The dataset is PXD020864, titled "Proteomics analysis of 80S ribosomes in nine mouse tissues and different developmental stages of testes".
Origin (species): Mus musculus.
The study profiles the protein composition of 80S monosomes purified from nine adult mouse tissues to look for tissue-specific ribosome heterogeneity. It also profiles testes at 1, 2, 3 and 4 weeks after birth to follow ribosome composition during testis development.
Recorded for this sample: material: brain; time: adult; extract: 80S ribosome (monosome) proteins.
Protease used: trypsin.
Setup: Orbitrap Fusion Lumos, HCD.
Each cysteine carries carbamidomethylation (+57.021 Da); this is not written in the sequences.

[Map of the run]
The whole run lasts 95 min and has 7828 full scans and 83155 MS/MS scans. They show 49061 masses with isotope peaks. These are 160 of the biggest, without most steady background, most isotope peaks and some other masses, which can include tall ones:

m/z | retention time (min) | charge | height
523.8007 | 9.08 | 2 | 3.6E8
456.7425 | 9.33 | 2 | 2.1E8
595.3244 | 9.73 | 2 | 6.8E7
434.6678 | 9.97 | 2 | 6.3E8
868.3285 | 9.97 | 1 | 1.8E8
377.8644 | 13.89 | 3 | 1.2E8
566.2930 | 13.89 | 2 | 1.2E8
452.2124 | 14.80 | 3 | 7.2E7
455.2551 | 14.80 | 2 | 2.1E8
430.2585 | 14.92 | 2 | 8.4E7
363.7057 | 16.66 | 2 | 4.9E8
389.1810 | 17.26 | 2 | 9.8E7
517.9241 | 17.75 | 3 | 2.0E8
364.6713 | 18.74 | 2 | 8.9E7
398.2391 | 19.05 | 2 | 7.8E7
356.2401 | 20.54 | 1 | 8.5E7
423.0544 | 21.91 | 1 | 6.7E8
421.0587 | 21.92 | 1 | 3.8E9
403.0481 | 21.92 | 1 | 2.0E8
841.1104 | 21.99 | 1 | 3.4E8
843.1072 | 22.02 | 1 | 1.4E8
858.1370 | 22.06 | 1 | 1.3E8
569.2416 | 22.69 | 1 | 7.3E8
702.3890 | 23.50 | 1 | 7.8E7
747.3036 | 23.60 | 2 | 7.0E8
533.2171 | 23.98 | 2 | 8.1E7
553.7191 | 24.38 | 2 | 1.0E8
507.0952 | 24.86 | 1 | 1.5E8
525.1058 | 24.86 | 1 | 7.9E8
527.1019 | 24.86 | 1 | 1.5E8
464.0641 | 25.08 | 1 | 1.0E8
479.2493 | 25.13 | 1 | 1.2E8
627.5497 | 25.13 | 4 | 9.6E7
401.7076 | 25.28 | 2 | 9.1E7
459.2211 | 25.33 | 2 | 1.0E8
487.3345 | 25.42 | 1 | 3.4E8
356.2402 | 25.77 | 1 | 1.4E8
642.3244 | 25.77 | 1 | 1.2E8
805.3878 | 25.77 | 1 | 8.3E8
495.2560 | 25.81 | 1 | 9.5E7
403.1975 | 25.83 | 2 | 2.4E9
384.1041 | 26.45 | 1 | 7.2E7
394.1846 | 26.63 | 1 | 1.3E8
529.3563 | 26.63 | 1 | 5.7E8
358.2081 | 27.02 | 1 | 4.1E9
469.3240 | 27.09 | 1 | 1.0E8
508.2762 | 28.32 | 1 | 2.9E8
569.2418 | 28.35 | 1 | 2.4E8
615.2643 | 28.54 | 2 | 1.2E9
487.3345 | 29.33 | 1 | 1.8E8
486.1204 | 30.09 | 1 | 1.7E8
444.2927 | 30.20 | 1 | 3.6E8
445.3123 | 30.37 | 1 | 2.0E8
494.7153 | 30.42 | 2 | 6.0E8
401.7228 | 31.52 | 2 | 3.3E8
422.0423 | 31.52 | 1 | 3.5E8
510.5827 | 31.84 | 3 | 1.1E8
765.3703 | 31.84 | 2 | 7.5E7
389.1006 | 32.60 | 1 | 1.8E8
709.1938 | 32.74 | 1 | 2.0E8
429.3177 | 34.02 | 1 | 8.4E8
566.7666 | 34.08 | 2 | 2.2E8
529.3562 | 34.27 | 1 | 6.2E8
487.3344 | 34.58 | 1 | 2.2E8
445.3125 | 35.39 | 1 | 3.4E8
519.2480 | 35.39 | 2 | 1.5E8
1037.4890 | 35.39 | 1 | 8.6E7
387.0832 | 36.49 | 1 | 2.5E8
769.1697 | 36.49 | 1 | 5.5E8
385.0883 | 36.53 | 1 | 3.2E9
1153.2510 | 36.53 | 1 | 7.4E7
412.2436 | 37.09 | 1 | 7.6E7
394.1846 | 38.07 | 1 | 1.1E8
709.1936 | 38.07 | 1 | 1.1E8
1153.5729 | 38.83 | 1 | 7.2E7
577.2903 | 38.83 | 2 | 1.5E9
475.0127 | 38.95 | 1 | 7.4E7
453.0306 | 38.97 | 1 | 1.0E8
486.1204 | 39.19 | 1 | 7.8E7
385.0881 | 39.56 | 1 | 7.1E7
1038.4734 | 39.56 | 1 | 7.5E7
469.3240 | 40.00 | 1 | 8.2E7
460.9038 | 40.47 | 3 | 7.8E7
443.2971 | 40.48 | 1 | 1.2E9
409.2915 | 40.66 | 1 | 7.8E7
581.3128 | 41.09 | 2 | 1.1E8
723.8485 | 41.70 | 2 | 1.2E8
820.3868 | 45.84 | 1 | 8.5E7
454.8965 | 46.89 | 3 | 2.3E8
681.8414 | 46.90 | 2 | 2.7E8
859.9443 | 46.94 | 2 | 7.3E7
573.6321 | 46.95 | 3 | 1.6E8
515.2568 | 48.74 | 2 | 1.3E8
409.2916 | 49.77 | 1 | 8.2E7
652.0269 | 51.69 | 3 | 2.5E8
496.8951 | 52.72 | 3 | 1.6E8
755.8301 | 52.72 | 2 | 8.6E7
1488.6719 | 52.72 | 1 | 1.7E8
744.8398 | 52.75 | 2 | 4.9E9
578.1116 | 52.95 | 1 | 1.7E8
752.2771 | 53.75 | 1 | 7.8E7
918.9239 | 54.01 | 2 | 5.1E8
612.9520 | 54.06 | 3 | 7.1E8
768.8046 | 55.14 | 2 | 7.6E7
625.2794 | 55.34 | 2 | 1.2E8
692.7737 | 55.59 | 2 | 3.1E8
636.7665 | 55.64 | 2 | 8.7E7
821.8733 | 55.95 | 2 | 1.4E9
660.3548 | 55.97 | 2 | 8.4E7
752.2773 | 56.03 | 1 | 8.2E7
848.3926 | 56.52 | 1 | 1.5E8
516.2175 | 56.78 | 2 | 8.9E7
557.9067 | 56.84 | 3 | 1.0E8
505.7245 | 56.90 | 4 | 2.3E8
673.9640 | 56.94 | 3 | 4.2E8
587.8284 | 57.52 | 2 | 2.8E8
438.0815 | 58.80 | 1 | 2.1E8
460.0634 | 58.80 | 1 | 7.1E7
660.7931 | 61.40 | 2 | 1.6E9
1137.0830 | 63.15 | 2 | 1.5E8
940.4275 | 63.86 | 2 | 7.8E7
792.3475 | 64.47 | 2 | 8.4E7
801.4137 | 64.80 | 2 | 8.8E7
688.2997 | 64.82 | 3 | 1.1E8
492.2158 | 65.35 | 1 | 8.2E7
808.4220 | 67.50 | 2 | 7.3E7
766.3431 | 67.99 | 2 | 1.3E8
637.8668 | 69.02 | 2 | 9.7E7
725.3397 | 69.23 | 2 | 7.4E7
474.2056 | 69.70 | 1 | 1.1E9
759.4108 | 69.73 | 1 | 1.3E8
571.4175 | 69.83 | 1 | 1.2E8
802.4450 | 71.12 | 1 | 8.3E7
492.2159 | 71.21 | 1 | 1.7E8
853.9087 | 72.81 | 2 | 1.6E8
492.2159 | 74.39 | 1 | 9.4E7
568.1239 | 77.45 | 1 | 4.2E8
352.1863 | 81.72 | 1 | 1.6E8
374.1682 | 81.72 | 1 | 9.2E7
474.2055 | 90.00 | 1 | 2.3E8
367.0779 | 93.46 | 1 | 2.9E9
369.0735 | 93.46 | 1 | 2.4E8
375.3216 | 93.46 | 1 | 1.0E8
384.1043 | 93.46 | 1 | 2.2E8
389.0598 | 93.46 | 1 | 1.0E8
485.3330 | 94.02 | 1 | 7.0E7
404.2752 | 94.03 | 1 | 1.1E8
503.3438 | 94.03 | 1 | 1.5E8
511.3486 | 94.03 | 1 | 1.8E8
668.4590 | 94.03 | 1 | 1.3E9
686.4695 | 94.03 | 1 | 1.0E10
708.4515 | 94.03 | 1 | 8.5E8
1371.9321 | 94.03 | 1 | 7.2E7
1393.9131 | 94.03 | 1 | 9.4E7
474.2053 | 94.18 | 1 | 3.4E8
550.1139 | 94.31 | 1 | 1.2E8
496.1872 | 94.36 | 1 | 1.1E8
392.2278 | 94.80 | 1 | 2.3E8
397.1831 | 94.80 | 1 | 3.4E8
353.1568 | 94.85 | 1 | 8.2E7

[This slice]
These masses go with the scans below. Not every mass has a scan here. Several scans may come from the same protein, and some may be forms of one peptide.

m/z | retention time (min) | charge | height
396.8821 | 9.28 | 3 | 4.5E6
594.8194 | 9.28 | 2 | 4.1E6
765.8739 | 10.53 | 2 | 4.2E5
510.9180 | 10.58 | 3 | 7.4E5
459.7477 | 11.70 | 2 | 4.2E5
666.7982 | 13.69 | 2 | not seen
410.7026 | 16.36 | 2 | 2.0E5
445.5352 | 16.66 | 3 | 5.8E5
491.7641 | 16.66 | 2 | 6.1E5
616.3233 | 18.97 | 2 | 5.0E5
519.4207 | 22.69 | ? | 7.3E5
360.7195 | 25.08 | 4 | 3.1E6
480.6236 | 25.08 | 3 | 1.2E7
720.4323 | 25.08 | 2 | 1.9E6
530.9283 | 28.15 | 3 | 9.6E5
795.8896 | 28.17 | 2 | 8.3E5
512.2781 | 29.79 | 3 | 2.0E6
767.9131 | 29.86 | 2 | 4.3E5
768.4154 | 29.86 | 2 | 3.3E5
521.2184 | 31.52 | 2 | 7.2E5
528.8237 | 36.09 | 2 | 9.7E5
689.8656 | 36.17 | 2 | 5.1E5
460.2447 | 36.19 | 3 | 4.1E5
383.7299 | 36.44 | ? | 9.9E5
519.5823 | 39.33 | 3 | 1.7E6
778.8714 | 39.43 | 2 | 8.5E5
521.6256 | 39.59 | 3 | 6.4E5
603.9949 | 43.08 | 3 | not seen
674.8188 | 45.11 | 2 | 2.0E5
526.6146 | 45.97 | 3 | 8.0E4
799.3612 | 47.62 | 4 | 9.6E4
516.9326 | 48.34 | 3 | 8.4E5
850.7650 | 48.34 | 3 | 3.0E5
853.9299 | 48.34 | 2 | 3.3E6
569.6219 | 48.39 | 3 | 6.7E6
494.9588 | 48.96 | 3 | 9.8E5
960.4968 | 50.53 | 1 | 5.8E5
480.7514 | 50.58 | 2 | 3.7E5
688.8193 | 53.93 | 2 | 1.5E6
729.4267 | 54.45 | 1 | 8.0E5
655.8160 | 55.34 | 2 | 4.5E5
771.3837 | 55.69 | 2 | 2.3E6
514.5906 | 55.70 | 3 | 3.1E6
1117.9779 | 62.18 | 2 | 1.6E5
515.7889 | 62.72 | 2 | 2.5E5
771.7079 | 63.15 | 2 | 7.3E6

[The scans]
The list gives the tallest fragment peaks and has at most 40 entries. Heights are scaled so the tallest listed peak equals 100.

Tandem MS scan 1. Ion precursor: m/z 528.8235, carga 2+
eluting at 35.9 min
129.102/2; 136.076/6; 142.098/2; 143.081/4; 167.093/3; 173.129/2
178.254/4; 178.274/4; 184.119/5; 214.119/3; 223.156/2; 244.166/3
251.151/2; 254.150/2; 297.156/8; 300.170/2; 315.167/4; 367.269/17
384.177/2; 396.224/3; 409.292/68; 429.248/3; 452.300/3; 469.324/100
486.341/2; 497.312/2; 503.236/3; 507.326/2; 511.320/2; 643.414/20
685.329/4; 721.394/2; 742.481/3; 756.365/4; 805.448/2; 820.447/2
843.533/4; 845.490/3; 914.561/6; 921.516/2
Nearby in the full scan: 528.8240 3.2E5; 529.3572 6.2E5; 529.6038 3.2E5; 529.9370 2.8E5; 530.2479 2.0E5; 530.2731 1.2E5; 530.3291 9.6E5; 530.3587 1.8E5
Assignments: 129.10: y1-H2O, 143.08: b1, 214.12: b2, 297.16: b3-H2O, 315.17: b3, 396.22: b4-H2O, 643.41: y6, 742.48: y7, 843.53: y8, 914.56: y9
First choice: (carb)-VATVPGTLKK (low)

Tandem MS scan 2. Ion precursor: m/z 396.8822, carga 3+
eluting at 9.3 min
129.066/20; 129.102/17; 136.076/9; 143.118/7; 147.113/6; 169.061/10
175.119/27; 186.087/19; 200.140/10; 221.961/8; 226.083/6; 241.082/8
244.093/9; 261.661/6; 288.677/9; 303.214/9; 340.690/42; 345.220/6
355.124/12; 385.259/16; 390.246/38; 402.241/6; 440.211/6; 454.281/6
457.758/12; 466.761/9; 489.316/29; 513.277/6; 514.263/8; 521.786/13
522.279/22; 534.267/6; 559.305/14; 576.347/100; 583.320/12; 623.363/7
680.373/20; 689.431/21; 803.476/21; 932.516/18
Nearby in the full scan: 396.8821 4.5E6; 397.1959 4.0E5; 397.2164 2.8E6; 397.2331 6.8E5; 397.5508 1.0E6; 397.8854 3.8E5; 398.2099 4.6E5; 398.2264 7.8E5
Assignments: 129.07: b2, 175.12: y1, 186.09: internal GQ, 226.08: internal EN-H2O, 244.09: internal EN, 288.68: y5++, 303.21: y2, 345.22: y6++, 390.25: y3, 402.24: y7++, 457.76: y8-H2O++, 466.76: y8++, 489.32: y4, 521.79: y9-H2O++, 522.28: y9-NH3++, 559.31: y10++, 576.35: y5, 689.43: y6, 803.48: y7, 932.52: y8
First choice: AGQENISVSKR (very high)

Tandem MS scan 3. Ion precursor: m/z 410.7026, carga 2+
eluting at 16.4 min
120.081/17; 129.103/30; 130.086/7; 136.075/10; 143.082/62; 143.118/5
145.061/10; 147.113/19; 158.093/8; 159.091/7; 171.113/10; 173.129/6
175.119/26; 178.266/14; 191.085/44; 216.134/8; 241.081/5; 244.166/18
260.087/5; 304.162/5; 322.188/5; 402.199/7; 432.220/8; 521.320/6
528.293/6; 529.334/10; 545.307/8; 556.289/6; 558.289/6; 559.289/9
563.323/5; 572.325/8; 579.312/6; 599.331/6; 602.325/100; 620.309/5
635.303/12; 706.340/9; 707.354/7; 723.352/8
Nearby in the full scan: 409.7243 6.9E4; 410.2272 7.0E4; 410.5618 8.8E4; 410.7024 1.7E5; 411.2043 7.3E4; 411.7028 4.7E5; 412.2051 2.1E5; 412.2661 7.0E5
Assignments: 158.09: y1-NH3, 175.12: y1, 191.09: a2, 304.16: y2, 432.22: y3, 545.31: y4, 602.33: y5
First choice: SMGLQER (moderate) / AM(ox)GLQER (very low)

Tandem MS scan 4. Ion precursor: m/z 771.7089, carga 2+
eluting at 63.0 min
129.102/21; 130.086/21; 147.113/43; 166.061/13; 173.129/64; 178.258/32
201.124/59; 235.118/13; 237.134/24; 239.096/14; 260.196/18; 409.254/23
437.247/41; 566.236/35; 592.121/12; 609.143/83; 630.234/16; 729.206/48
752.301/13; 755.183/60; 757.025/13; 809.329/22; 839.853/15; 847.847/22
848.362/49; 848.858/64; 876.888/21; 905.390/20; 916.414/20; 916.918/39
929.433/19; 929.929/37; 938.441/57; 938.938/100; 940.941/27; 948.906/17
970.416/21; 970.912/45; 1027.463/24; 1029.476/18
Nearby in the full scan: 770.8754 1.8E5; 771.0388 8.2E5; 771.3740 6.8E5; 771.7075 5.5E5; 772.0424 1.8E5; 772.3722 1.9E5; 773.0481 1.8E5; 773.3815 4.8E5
Assignments: -
First choice: not identified

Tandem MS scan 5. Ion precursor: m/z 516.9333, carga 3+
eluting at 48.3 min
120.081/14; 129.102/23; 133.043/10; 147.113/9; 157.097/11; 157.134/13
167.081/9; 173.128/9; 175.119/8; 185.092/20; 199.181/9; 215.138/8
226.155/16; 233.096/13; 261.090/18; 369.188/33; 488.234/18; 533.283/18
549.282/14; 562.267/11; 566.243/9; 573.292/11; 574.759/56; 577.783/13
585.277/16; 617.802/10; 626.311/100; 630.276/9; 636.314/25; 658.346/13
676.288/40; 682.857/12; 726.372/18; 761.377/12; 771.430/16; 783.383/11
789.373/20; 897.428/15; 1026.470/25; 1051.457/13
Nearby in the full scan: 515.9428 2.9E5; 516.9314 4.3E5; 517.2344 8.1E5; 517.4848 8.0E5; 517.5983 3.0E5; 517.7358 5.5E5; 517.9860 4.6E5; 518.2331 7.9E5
Assignments: 120.08: imm. F, 133.04: imm. C(cam), 157.10: a2, 167.08: b2-H2O, 175.12: y1, 185.09: b2, 215.14: internal LT, 226.16: internal PK, 549.28: y4, 577.78: y9++, 617.80: y10-NH3++, 626.31: y10++, 636.31: y5, 682.86: y11++, 726.37: y12++, 783.38: y6, 897.43: y7, 1026.47: y8
First choice: PSIPKENFSCLTR (very high)

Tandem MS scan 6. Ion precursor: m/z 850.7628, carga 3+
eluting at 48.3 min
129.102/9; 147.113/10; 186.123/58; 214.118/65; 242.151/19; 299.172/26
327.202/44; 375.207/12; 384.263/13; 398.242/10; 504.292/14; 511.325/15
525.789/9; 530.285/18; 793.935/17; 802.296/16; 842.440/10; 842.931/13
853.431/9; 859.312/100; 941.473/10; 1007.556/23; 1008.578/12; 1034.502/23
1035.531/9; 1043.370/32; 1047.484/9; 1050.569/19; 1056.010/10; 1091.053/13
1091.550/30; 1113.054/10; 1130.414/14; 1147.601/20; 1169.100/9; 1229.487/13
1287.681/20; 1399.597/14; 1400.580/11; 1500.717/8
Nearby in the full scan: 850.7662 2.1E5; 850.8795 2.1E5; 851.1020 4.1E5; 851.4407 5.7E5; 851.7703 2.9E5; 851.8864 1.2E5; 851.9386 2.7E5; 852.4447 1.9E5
Assignments: 129.10: y1-H2O, 147.11: y1, 186.12: a2, 214.12: b2, 327.20: b3, 525.79: y9++, 1047.48: y18-NH3++, 1050.57: y9, 1056.01: y18++, 1169.10: y20++, 1500.72: b13
First choice: NVIIWGNHSSTQYPDVNHAK(carb)VK (very low)

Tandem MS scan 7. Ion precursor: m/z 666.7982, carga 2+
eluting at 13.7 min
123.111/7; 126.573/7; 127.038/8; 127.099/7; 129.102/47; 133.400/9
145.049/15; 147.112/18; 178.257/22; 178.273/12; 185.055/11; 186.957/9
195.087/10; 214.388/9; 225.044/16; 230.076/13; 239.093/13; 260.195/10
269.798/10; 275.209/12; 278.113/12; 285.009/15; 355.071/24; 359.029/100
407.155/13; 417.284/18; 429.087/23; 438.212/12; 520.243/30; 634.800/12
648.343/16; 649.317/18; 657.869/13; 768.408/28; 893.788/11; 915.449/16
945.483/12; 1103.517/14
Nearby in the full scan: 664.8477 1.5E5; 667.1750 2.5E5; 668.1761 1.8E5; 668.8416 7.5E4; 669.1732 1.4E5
Assignments: 129.10: y1-H2O, 147.11: y1, 230.08: b2, 275.21: y2, 417.28: y4, 634.80: precursor-CH4SO++, 768.41: y7, 915.45: y8, 1103.52: y10
First choice: DNSTM(ox)GYMAAKK (very high)

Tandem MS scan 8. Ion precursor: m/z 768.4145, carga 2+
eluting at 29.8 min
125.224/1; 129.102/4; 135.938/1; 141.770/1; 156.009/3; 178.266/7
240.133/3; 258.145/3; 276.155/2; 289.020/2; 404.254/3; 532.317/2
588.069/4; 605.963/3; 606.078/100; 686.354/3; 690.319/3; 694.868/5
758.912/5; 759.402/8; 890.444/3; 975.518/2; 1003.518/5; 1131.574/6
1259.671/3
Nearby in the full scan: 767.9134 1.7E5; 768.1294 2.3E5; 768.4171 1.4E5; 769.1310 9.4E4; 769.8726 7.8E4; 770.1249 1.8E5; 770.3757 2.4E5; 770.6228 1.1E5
Assignments: 129.10: y1-H2O, 258.15: y2-H2O, 276.16: y2, 404.25: y3, 532.32: y4, 686.35: b12-NH3++, 690.32: b6, 694.87: b12++, 758.91: precursor-H2O++, 759.40: precursor-NH3++, 890.44: b8, 975.52: a9, 1003.52: b9, 1131.57: b10, 1259.67: b11
First choice: RFDEAALSIQKEK as its M+1 isotope (very high)

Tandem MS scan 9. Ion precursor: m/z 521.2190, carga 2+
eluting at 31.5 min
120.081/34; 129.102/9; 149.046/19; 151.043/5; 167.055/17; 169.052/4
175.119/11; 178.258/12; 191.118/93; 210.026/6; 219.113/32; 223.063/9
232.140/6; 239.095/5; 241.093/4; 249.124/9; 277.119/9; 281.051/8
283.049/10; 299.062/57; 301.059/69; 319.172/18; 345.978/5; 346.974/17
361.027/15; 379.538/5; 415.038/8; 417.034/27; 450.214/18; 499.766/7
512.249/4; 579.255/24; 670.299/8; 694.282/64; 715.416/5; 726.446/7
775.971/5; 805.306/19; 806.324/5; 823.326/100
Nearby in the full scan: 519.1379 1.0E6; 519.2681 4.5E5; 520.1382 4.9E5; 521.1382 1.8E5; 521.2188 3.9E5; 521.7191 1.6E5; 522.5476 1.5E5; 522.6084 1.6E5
Assignments: 120.08: imm. F, 175.12: y1, 191.12: a2, 219.11: b2, 232.14: y2, 249.12: internal FE-CO, 277.12: internal FE, 319.17: y3, 450.21: y4, 579.26: y5, 694.28: y6, 823.33: y7
First choice: AFEDEMSGR (very high)

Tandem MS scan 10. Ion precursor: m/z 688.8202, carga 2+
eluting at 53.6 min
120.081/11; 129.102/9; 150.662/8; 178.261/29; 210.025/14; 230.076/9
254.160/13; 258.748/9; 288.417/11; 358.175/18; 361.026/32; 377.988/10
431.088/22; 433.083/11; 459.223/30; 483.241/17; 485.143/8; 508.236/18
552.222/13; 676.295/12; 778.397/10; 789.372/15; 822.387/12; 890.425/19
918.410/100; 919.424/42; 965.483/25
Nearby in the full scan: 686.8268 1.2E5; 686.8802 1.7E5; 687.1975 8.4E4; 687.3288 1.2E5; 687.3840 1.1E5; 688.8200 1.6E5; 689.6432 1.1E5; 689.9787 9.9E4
Assignments: -
First choice: unidentified

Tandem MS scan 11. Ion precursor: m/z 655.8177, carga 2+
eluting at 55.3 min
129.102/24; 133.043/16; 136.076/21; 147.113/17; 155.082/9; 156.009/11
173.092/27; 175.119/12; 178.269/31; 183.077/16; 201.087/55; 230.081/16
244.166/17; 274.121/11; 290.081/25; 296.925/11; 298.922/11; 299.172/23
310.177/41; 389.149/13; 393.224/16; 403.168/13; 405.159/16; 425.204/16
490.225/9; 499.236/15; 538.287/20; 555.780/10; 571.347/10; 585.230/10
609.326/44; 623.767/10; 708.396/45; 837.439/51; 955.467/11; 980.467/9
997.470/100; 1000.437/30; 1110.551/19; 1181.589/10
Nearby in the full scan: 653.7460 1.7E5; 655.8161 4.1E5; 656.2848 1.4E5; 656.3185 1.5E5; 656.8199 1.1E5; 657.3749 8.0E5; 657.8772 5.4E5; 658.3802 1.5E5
Assignments: 129.10: y1-H2O, 133.04: imm. C(cam), 136.08: imm. Y, 147.11: y1, 173.09: a2, 183.08: b2-H2O, 201.09: b2, 274.12: internal IC, 290.08: internal CE, 310.18: y2, 389.15: internal CEV, 403.17: internal ICE, 425.20: y3, 499.24: y8++, 538.29: y4, 555.78: y9++, 585.23: b5-H2O, 609.33: y5, 708.40: y6, 837.44: y7, 997.47: y8, 1110.55: y9, 1181.59: y10
First choice: EAICEVALDYK (very high)

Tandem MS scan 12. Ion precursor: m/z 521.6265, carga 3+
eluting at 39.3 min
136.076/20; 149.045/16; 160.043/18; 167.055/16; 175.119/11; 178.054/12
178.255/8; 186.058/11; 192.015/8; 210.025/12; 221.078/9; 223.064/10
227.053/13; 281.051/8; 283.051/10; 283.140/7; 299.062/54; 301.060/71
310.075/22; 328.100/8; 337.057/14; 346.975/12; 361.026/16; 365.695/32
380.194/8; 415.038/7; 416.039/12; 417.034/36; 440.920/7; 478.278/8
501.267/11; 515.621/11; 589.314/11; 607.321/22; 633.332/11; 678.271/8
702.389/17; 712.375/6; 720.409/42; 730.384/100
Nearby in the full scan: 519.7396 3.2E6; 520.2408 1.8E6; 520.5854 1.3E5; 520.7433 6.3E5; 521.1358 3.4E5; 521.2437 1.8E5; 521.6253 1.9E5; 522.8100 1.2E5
Assignments: 175.12: y1, 365.70: y6++, 380.19: b3, 440.92: y11+++, 478.28: internal LHIN, 515.62: precursor-H2O+++, 589.31: b5-H2O, 607.32: b5, 633.33: y5, 702.39: b6-H2O, 712.38: y6-H2O, 720.41: b6, 730.38: y6
First choice: ELHINLIPSKQDR (very high)

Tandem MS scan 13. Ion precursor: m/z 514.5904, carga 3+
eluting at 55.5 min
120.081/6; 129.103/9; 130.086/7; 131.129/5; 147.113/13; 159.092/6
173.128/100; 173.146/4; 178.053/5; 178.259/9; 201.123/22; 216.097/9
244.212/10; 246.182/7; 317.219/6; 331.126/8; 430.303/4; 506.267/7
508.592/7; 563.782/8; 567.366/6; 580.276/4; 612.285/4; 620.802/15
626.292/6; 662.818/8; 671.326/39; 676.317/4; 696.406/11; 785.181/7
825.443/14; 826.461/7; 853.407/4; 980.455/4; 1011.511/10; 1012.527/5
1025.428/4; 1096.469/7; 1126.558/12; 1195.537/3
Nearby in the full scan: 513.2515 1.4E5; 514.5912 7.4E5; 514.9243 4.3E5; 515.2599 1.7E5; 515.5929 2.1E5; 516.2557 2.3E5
Assignments: 129.10: y1-H2O, 130.09: y1-NH3, 147.11: y1, 159.09: imm. W, 173.13: a2, 201.12: b2, 216.10: internal TN, 246.18: y2, 317.22: y3, 331.13: internal TND, 430.30: y4, 506.27: y8++, 508.59: precursor-H2O+++, 563.78: y9++, 567.37: y5, 612.29: y10-NH3++, 620.80: y10++, 662.82: y11-NH3++, 671.33: y11++, 696.41: y6, 825.44: y7, 1126.56: y9
First choice: SLTNDWEEHLAVK (very high)

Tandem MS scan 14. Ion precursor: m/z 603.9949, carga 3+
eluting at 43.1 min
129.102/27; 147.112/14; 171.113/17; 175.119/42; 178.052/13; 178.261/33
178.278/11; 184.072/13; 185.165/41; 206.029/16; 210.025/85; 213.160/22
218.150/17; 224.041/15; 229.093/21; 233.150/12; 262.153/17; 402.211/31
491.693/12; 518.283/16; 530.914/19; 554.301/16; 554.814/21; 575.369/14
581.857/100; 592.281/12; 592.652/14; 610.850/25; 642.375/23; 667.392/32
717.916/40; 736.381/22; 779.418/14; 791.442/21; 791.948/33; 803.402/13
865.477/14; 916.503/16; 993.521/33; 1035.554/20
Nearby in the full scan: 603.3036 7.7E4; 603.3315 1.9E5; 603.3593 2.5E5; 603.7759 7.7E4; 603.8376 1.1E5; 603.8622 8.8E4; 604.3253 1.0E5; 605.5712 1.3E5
Assignments: 175.12: y1, 229.09: b2, 554.30: y10++, 610.85: y11++, 642.38: y6, 667.39: y12++, 717.92: y13++, 779.42: y7, 791.44: y14++, 791.95: y14++ M+1
First choice: NNFTLLTNLHGAPNKR (very high)

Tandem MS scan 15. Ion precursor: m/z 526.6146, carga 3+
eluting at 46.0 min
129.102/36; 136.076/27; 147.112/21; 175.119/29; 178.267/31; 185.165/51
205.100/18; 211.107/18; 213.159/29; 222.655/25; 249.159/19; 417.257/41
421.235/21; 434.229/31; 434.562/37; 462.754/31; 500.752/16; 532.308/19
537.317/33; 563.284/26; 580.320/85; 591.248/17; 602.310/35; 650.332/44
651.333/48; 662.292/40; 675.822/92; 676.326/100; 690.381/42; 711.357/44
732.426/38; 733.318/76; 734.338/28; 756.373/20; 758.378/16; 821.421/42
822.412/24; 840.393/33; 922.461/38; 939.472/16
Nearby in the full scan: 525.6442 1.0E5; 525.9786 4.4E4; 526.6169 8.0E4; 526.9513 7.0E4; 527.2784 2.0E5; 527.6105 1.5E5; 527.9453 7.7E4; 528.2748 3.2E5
Assignments: -
First choice: none found

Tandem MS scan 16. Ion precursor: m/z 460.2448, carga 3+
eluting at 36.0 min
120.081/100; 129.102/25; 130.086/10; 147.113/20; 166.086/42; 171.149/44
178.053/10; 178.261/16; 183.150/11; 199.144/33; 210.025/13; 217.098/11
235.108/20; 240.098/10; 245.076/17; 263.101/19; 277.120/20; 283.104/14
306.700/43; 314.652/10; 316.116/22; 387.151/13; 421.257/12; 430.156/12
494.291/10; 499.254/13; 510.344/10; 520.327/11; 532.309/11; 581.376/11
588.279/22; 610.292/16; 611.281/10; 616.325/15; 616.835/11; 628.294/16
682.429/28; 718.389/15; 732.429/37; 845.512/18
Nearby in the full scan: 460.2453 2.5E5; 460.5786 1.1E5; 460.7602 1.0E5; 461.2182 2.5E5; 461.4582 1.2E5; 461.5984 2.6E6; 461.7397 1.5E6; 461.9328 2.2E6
Assignments: 120.08: imm. F, 129.10: y1-H2O, 130.09: y1-NH3, 147.11: y1, 235.11: a2, 263.10: b2, 316.12: internal DEA, 387.15: internal DEAA, 494.29: y9++, 532.31: y4, 616.33: y11++, 732.43: y6, 845.51: y7
First choice: FDEAALSIQKEK (very high)

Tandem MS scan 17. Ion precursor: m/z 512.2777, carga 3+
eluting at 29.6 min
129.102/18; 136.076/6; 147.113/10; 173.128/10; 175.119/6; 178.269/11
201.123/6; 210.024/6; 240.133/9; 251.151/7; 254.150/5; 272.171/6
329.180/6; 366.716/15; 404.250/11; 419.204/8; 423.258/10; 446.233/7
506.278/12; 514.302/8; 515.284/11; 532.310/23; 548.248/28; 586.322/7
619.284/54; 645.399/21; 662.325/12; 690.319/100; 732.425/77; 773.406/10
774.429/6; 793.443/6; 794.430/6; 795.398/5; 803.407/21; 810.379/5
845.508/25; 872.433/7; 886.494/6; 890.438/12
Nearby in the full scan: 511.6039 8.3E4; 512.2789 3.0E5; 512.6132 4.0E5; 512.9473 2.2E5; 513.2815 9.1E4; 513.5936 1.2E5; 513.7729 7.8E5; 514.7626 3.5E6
Against scan 16, this peptide measures about 156.10 Da heavier. The peaks in common include scan 16's y1, y4, y6 and y7. Shifted by that mass: scan 16's b2 to 419.20 (b3 here).
Assignments: 129.10: y1-H2O, 147.11: y1, 173.13: internal LS-CO, 201.12: internal LS, 329.18: internal SIQ, 366.72: y6++, 404.25: y3, 419.20: b3, 423.26: y7++, 506.28: precursor-H2O+++, 514.30: y4-H2O, 515.28: y4-NH3, 532.31: y4, 548.25: b4, 619.28: b5, 645.40: y5, 662.33: a6, 690.32: b6, 732.43: y6, 803.41: b7, 845.51: y7, 872.43: b8-H2O, 890.44: b8
First choice: RFDEAALSIQKEK (very high)

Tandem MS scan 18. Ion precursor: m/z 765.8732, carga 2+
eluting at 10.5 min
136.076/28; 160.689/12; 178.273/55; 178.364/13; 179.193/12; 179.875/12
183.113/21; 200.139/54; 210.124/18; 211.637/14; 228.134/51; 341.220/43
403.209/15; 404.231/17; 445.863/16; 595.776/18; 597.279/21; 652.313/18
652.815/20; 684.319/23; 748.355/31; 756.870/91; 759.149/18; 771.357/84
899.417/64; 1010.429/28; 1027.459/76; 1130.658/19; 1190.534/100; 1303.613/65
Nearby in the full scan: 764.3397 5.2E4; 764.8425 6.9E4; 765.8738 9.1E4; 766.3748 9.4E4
Assignments: 136.08: imm. Y, 200.14: a2, 210.12: b2-H2O, 228.13: b2, 341.22: b3, 403.21: y3, 595.78: y10++, 597.28: y5, 652.31: y11++, 652.82: y11++ M+1, 684.32: y6, 756.87: precursor-H2O++, 771.36: y7, 899.42: y8, 1010.43: y9-NH3, 1027.46: y9, 1190.53: y10, 1303.61: y11
First choice: QVLYQQSSGHNNR (very high)

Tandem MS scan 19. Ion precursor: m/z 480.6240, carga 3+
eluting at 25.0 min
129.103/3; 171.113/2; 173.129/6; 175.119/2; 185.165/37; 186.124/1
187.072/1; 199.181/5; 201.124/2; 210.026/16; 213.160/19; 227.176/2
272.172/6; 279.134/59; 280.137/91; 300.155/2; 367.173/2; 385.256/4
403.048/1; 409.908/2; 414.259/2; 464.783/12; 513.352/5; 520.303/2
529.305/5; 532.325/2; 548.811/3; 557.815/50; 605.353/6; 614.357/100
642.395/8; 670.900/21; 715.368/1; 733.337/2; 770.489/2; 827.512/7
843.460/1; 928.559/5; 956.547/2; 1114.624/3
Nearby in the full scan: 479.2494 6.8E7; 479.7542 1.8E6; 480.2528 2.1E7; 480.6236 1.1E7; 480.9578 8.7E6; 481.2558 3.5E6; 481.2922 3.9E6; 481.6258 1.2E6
Assignments: 171.11: internal LG, 175.12: y1, 185.17: a2, 186.12: internal GK, 187.07: internal GE, 199.18: internal LL-CO, 213.16: b2, 227.18: internal LL, 272.17: y2, 300.16: internal LGE, 385.26: y3, 409.91: y11+++, 414.26: y7++, 464.78: y8++, 513.35: y4, 520.30: y9-H2O++, 529.31: y9++, 548.81: y10-H2O++, 557.82: y10++, 605.35: y11-H2O++, 614.36: y11++, 642.40: y5, 670.90: y12++, 770.49: y6, 827.51: y7, 928.56: y8, 1114.62: y10
First choice: VLLGETGKEKLPR (very high)

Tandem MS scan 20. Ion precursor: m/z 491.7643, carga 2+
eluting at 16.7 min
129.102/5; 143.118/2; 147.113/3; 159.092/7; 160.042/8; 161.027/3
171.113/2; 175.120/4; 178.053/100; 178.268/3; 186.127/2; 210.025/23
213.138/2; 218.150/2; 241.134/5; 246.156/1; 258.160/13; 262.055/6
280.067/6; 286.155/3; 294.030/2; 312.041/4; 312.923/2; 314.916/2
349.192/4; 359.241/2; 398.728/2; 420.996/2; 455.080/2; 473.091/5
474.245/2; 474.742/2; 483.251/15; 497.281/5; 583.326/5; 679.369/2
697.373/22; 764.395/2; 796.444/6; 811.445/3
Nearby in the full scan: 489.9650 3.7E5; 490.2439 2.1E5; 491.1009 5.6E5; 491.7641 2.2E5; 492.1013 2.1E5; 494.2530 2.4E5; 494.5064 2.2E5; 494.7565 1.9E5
Assignments: 159.09: imm. W, 175.12: y1, 246.16: y2, 258.16: a2, 286.16: b2, 349.19: y6++, 359.24: y3, 398.73: y7++, 483.25: precursor-NH3++, 583.33: y5, 679.37: y6-H2O, 697.37: y6, 796.44: y7
First choice: WVNSHLAR (very high)

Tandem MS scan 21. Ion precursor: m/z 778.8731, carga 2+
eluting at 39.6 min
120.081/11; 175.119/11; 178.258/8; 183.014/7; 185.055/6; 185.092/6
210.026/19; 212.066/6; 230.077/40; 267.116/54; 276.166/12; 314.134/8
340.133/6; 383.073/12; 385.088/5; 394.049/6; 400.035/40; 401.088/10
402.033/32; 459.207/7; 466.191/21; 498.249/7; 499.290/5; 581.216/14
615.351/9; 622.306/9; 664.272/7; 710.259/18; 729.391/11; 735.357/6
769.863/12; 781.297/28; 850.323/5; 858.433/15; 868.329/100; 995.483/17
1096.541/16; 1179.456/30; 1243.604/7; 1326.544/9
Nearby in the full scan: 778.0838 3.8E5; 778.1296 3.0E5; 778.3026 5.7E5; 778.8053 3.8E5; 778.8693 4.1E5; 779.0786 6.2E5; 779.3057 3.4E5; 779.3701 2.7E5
Assignments: 120.08: imm. F, 175.12: y1, 185.09: b2, 276.17: y2, 314.13: b3, 498.25: y8++, 615.35: y5, 622.31: y10++, 729.39: y6, 735.36: y12++, 769.86: precursor-H2O++, 858.43: y7, 995.48: y8, 1096.54: y9, 1243.60: y10
First choice: SPEFTHENPLETR (very high)

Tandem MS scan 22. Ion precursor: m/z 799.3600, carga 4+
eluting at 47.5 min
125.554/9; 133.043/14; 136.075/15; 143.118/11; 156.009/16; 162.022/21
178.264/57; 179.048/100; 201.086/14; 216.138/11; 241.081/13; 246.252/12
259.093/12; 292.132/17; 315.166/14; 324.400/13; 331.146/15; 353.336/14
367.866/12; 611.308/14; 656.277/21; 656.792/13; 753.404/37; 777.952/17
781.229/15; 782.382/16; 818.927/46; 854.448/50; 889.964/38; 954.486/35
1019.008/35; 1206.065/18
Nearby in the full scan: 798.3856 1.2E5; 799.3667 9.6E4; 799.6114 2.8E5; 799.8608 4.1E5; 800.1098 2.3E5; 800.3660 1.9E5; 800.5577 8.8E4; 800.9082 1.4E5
Assignments: 133.04: imm. C(cam), 136.08: imm. Y, 179.05: y1, 201.09: internal AE, 241.08: internal EE-H2O, 259.09: internal EE, 292.13: y2, 315.17: internal SGGL, 331.15: y3-H2O, 656.28: y6, 753.40: b16++, 818.93: b17++, 854.45: b18++, 889.96: b19++, 954.49: b20++, 1019.01: b21++
First choice: KKSPATPQAKPDGAAGMAAEEEEDEYSGGLC (high)

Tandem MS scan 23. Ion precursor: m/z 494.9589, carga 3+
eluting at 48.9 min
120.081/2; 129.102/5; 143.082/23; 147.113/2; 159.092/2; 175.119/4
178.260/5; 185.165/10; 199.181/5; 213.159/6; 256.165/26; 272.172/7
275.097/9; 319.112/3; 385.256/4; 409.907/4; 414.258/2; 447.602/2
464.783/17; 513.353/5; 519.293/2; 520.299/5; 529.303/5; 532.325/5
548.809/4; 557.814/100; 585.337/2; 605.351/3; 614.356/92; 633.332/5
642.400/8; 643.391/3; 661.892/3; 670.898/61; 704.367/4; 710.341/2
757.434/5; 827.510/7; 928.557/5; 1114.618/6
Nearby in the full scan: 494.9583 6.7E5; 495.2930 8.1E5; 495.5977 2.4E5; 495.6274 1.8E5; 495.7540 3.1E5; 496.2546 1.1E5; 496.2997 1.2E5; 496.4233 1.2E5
Compared with scan 19, this peptide measures about 43.00 Da heavier. The peaks in common include that scan's y8, y8++, y9++, y10, y10++, y11++, y11+++ and y12++. Shifted by that mass: scan 19's b2 to 256.17.
Assignments: 143.08: b1, 175.12: y1, 256.17: b2, 272.17: y2, 385.26: y3, 409.91: y11+++, 414.26: y7++, 447.60: y12+++, 464.78: y8++, 513.35: y4, 520.30: y9-H2O++, 529.30: y9++, 548.81: y10-H2O++, 557.81: y10++, 605.35: y11-H2O++, 614.36: y11++, 661.89: y12-H2O++, 670.90: y12++, 827.51: y7, 928.56: y8, 1114.62: y10
First choice: (carb)-VLLGETGKEKLPR (high)

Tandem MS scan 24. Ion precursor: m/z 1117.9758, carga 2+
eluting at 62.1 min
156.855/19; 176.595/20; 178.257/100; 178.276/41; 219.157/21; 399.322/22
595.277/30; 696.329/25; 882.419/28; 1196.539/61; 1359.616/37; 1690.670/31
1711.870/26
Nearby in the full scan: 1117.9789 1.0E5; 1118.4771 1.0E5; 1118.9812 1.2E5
Assignments: 595.28: y4, 696.33: y5, 882.42: y6, 1196.54: y9, 1359.62: y10, 1690.67: y13
First choice: TTNDLEDSYGQEWTYEQR (high)

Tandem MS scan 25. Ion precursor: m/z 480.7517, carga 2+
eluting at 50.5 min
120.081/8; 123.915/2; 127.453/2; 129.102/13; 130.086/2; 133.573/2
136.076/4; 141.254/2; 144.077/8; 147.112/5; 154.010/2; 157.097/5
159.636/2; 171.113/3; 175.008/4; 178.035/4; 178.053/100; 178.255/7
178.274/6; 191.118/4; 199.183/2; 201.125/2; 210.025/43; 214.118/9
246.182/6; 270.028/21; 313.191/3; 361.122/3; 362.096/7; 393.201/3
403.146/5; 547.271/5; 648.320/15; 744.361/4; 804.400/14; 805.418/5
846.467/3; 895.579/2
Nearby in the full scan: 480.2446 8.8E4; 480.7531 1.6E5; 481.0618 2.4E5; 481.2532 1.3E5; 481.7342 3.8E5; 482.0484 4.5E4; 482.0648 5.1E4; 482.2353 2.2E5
Assignments: 129.10: a1, 130.09: y1-NH3, 147.11: y1, 157.10: b1, 214.12: b2, 246.18: y2, 313.19: b3, 403.15: internal TADD, 547.27: y5, 648.32: y6, 804.40: y8
First choice: (carb)-LGVTADDVK (high)

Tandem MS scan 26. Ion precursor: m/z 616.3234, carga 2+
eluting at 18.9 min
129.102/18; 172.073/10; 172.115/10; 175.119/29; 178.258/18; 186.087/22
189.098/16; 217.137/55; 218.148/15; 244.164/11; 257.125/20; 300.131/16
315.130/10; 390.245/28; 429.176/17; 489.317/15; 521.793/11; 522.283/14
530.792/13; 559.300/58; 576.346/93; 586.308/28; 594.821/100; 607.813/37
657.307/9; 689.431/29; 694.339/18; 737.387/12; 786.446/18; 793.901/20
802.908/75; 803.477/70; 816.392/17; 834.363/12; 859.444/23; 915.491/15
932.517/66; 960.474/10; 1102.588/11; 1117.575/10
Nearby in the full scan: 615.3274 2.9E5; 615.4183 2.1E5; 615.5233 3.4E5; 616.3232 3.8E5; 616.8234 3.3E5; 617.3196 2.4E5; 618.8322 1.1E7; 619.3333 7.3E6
Compared with scan 2, this peptide measures about 43.01 Da heavier. The peaks in common include scan 2's y1, y3, y4, y5, y6, y7, y8 and y10++. Shifted by that mass: scan 2's b2 to 172.07.
Assignments: 172.07: b2, 175.12: y1, 186.09: internal GQ, 300.13: b3, 315.13: internal GQE, 390.25: y3, 429.18: b4, 489.32: y4, 521.79: y9-H2O++, 522.28: y9-NH3++, 530.79: y9++, 559.30: y10++, 576.35: y5, 607.81: precursor-NH3++, 689.43: y6, 786.45: y7-NH3, 803.48: y7, 915.49: y8-NH3, 932.52: y8
First choice: (carb)-AGQENISVSKR (high)

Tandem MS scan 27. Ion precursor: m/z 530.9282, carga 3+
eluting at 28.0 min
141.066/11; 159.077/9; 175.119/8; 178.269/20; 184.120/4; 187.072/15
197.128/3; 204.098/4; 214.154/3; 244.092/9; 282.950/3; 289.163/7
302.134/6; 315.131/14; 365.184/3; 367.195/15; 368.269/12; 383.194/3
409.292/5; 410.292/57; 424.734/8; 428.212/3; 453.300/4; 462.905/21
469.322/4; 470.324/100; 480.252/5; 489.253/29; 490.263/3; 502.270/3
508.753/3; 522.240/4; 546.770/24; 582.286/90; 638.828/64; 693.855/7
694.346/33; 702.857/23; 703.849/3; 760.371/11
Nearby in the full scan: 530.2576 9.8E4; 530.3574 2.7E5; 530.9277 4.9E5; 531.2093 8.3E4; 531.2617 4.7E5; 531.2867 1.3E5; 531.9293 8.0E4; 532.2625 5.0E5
Assignments: 159.08: a2, 175.12: y1, 187.07: b2, 244.09: internal DQ, 315.13: b3, 424.73: y7++, 428.21: b4, 480.25: y8-H2O++, 489.25: y8++, 502.27: y4-NH3, 546.77: y9++, 582.29: y10++, 638.83: y11++, 693.86: y12-H2O++, 694.35: y12-NH3++, 702.86: y12++, 760.37: y13++
First choice: ADQLADESLESTRR (very high)

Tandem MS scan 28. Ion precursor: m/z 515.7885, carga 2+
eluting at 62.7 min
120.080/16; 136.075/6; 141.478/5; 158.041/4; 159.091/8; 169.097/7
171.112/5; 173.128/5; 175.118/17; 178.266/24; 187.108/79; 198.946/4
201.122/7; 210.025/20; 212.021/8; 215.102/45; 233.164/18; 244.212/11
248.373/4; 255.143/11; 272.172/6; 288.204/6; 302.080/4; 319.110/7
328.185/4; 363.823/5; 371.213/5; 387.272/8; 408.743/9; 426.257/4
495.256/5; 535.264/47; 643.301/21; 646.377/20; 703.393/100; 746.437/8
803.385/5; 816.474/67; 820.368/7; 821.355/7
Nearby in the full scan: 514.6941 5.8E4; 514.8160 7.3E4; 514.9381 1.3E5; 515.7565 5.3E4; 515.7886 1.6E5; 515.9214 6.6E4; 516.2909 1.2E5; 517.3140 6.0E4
Assignments: 171.11: internal LG, 175.12: y1, 187.11: a2, 215.10: b2, 288.20: y2, 328.19: b3, 387.27: y3, 408.74: y7++, 646.38: y5, 703.39: y6, 816.47: y7
First choice: DVLGMQVLR (very high)

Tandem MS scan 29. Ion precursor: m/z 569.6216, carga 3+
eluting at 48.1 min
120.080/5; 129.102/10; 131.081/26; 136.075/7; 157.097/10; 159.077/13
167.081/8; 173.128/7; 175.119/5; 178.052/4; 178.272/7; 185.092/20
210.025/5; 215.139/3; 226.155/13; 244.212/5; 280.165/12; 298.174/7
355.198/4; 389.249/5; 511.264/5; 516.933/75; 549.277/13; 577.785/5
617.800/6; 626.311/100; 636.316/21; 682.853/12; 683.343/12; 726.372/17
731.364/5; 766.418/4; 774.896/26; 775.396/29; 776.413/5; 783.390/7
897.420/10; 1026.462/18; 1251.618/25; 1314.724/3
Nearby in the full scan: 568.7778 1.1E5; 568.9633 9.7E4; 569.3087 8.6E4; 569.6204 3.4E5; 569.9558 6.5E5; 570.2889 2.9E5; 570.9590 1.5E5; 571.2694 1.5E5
Compared with scan 5, this peptide measures about 158.06 Da heavier. Recurring here: that scan's y5, y6, y7, y8, y9++, y10++, y11++ and y12++.
Assignments: 120.08: imm. F, 131.08: a2, 157.10: internal PS-CO, 159.08: b2, 167.08: internal PS-H2O, 175.12: y1, 185.09: internal PS, 215.14: internal LT, 226.16: internal PK, 280.17: internal PSI-H2O, 298.17: internal PSI, 355.20: internal PKE, 389.25: y3, 516.93: y13+++, 549.28: y4, 577.79: y9++, 617.80: y10-NH3++, 626.31: y10++, 636.32: y5, 682.85: y11++, 726.37: y12++, 774.90: y13++, 775.40: y13++ M+1, 783.39: y6, 897.42: y7, 1026.46: y8, 1251.62: y10
First choice: SAPSIPKENFSCLTR (very high)

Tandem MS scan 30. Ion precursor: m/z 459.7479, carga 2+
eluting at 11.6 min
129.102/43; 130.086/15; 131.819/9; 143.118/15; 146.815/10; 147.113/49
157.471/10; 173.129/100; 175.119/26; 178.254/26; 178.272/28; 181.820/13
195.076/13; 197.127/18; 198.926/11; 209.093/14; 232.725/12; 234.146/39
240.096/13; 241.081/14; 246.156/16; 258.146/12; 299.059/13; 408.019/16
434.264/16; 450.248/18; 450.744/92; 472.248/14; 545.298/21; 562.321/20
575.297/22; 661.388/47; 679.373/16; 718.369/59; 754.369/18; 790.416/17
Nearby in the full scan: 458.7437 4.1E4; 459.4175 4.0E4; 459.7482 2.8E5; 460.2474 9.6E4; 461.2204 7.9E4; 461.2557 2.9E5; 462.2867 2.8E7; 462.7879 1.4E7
Assignments: 129.10: y1-H2O, 130.09: y1-NH3, 147.11: y1, 234.15: y2, 240.10: b2-H2O, 241.08: b2-NH3, 434.26: y4, 450.74: precursor-H2O++, 545.30: y5-NH3, 562.32: y5, 661.39: y6, 754.37: b7-H2O
First choice: QEVQSLSK (high)

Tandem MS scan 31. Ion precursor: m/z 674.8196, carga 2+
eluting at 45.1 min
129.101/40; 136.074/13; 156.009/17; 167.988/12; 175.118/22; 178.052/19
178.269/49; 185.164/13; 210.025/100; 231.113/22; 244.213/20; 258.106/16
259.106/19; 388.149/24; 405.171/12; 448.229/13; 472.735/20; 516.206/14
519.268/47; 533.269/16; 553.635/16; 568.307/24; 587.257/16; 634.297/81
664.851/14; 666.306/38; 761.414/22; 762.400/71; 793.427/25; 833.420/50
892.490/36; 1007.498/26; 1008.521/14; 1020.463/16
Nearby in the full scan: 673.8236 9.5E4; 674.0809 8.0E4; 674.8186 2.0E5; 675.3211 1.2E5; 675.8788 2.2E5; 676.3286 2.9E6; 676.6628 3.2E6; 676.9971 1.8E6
Assignments: 175.12: y1, 231.11: a2, 258.11: internal EQ, 259.11: b2, 388.15: b3, 448.23: y3, 472.74: y8-NH3++, 516.21: b4, 519.27: y4, 634.30: y5, 666.31: precursor-NH3++, 762.40: y6, 833.42: y7
First choice: (pyro)-QFEQAKDACLR (very high)

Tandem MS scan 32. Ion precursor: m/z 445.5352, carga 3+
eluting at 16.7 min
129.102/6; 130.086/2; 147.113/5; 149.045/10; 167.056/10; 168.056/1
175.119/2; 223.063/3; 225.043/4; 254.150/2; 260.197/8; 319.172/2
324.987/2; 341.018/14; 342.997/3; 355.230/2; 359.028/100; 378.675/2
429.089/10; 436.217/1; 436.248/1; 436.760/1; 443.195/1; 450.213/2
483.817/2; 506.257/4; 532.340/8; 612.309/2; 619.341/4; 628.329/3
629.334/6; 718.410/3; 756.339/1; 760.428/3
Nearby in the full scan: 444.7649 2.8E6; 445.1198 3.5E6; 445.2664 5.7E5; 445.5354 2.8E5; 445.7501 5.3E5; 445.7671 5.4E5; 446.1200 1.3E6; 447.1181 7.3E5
Compared with scan 9, the neutral mass is about 293.16 Da heavier. Shared peaks include that scan's y1, y3 and y4.
Assignments: 175.12: y1, 319.17: y3, 378.68: b6++, 443.20: b7++, 450.21: y4, 756.34: b6
First choice: HRAFEDEMSGR (high)

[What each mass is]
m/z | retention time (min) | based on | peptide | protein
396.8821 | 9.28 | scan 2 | AGQENISVSKR | Atp1a2
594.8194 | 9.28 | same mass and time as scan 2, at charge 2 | AGQENISVSKR | Atp1a2
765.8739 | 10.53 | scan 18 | QVLYQQSSGHNNR | Epdr1
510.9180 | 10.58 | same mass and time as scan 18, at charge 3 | QVLYQQSSGHNNR | Epdr1
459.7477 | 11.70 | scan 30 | QEVQSLSK | Dpysl3
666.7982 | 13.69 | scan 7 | DNSTM(ox)GYMAAKK | Hsp90aa1
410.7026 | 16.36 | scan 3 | SMGLQER (uncertain) | Ptpn5, if the peptide is right
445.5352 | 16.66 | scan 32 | HRAFEDEMSGR | Sptbn1
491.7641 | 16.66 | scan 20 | WVNSHLAR | Sptbn1 (or a close relative)
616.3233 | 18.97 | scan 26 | (carb)-AGQENISVSKR | Atp1a2
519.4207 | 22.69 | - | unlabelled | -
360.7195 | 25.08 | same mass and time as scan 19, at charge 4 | VLLGETGKEKLPR | Rps11
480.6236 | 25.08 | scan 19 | VLLGETGKEKLPR | Rps11
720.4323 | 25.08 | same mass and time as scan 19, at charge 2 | VLLGETGKEKLPR | Rps11
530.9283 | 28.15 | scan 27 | ADQLADESLESTRR | Snap25
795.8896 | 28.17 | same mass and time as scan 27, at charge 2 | ADQLADESLESTRR | Snap25
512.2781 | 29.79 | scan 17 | RFDEAALSIQKEK | Napg
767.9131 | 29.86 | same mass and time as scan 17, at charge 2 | RFDEAALSIQKEK | Napg
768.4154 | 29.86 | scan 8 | RFDEAALSIQKEK as its M+1 isotope | Napg
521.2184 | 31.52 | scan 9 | AFEDEMSGR | Sptbn1
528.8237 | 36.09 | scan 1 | (carb)-VATVPGTLKK (only a guess) | Rpl7, if the peptide is right
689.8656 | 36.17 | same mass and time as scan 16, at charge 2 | FDEAALSIQKEK | Napg
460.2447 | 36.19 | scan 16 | FDEAALSIQKEK | Napg
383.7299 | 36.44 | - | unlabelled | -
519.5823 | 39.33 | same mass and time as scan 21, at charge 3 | SPEFTHENPLETR | Atp1a2
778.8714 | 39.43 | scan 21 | SPEFTHENPLETR | Atp1a2
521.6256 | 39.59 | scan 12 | ELHINLIPSKQDR | Hsp90aa1
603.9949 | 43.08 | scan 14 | NNFTLLTNLHGAPNKR | Pde4b
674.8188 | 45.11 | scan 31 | (pyro)-QFEQAKDACLR | Napg
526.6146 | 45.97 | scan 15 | unlabelled | -
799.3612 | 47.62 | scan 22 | KKSPATPQAKPDGAAGMAAEEEEDEYSGGLC | Napg
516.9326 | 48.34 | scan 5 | PSIPKENFSCLTR | Mdh1
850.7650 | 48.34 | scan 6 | NVIIWGNHSSTQYPDVNHAK(carb)VK (only a guess) | Mdh1, if the peptide is right
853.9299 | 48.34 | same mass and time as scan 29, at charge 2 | SAPSIPKENFSCLTR | Mdh1
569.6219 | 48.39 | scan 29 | SAPSIPKENFSCLTR | Mdh1
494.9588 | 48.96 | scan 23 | (carb)-VLLGETGKEKLPR | Rps11
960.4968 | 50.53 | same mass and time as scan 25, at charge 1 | (carb)-LGVTADDVK | Mdh1
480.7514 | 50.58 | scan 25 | (carb)-LGVTADDVK | Mdh1
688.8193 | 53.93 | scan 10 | unlabelled | -
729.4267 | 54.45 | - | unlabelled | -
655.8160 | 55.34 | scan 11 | EAICEVALDYK | Sptbn1
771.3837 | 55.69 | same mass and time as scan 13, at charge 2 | SLTNDWEEHLAVK | Hsp90aa1
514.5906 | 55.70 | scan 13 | SLTNDWEEHLAVK | Hsp90aa1
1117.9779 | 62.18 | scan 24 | TTNDLEDSYGQEWTYEQR | Atp1a2
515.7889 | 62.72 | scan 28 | DVLGMQVLR | Glod4
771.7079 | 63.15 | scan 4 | unlabelled | -

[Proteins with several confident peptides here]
- Scans 2, 21, 24 and 26: 3 peptides of Sodium/potassium-transporting ATPase subunit alpha-2 (Atp1a2, Q6PIE5). These scans cover residues 226-238, 433-443 and 891-908 of its 1020 residues.
- Scans 5, 25 and 29: 3 peptides of Malate dehydrogenase, cytoplasmic (Mdh1, P14152). These scans cover residues 143-157 and 171-179 of its 334 residues. Scan 6 may belong here too.
- Scans 7, 12 and 13: 3 peptides of Heat shock protein HSP 90-alpha (Hsp90aa1, P07901). These scans cover residues 75-87, 316-328 and 622-633 of its 733 residues.
- Scans 8, 16, 17, 22 and 31: 4 peptides of Gamma-soluble NSF attachment protein (Napg, Q9CWZ7). These scans cover residues 50-60, 169-181 and 282-312 of its 312 residues.
- Scans 9, 11, 20 and 32: 4 peptides of Spectrin beta chain, non-erythrocytic 1 (Sptbn1, Q62261). These scans cover residues 63-70, 680-690 and 2258-2268 of its 2363 residues. 1 of the peptides could also come from a close relative.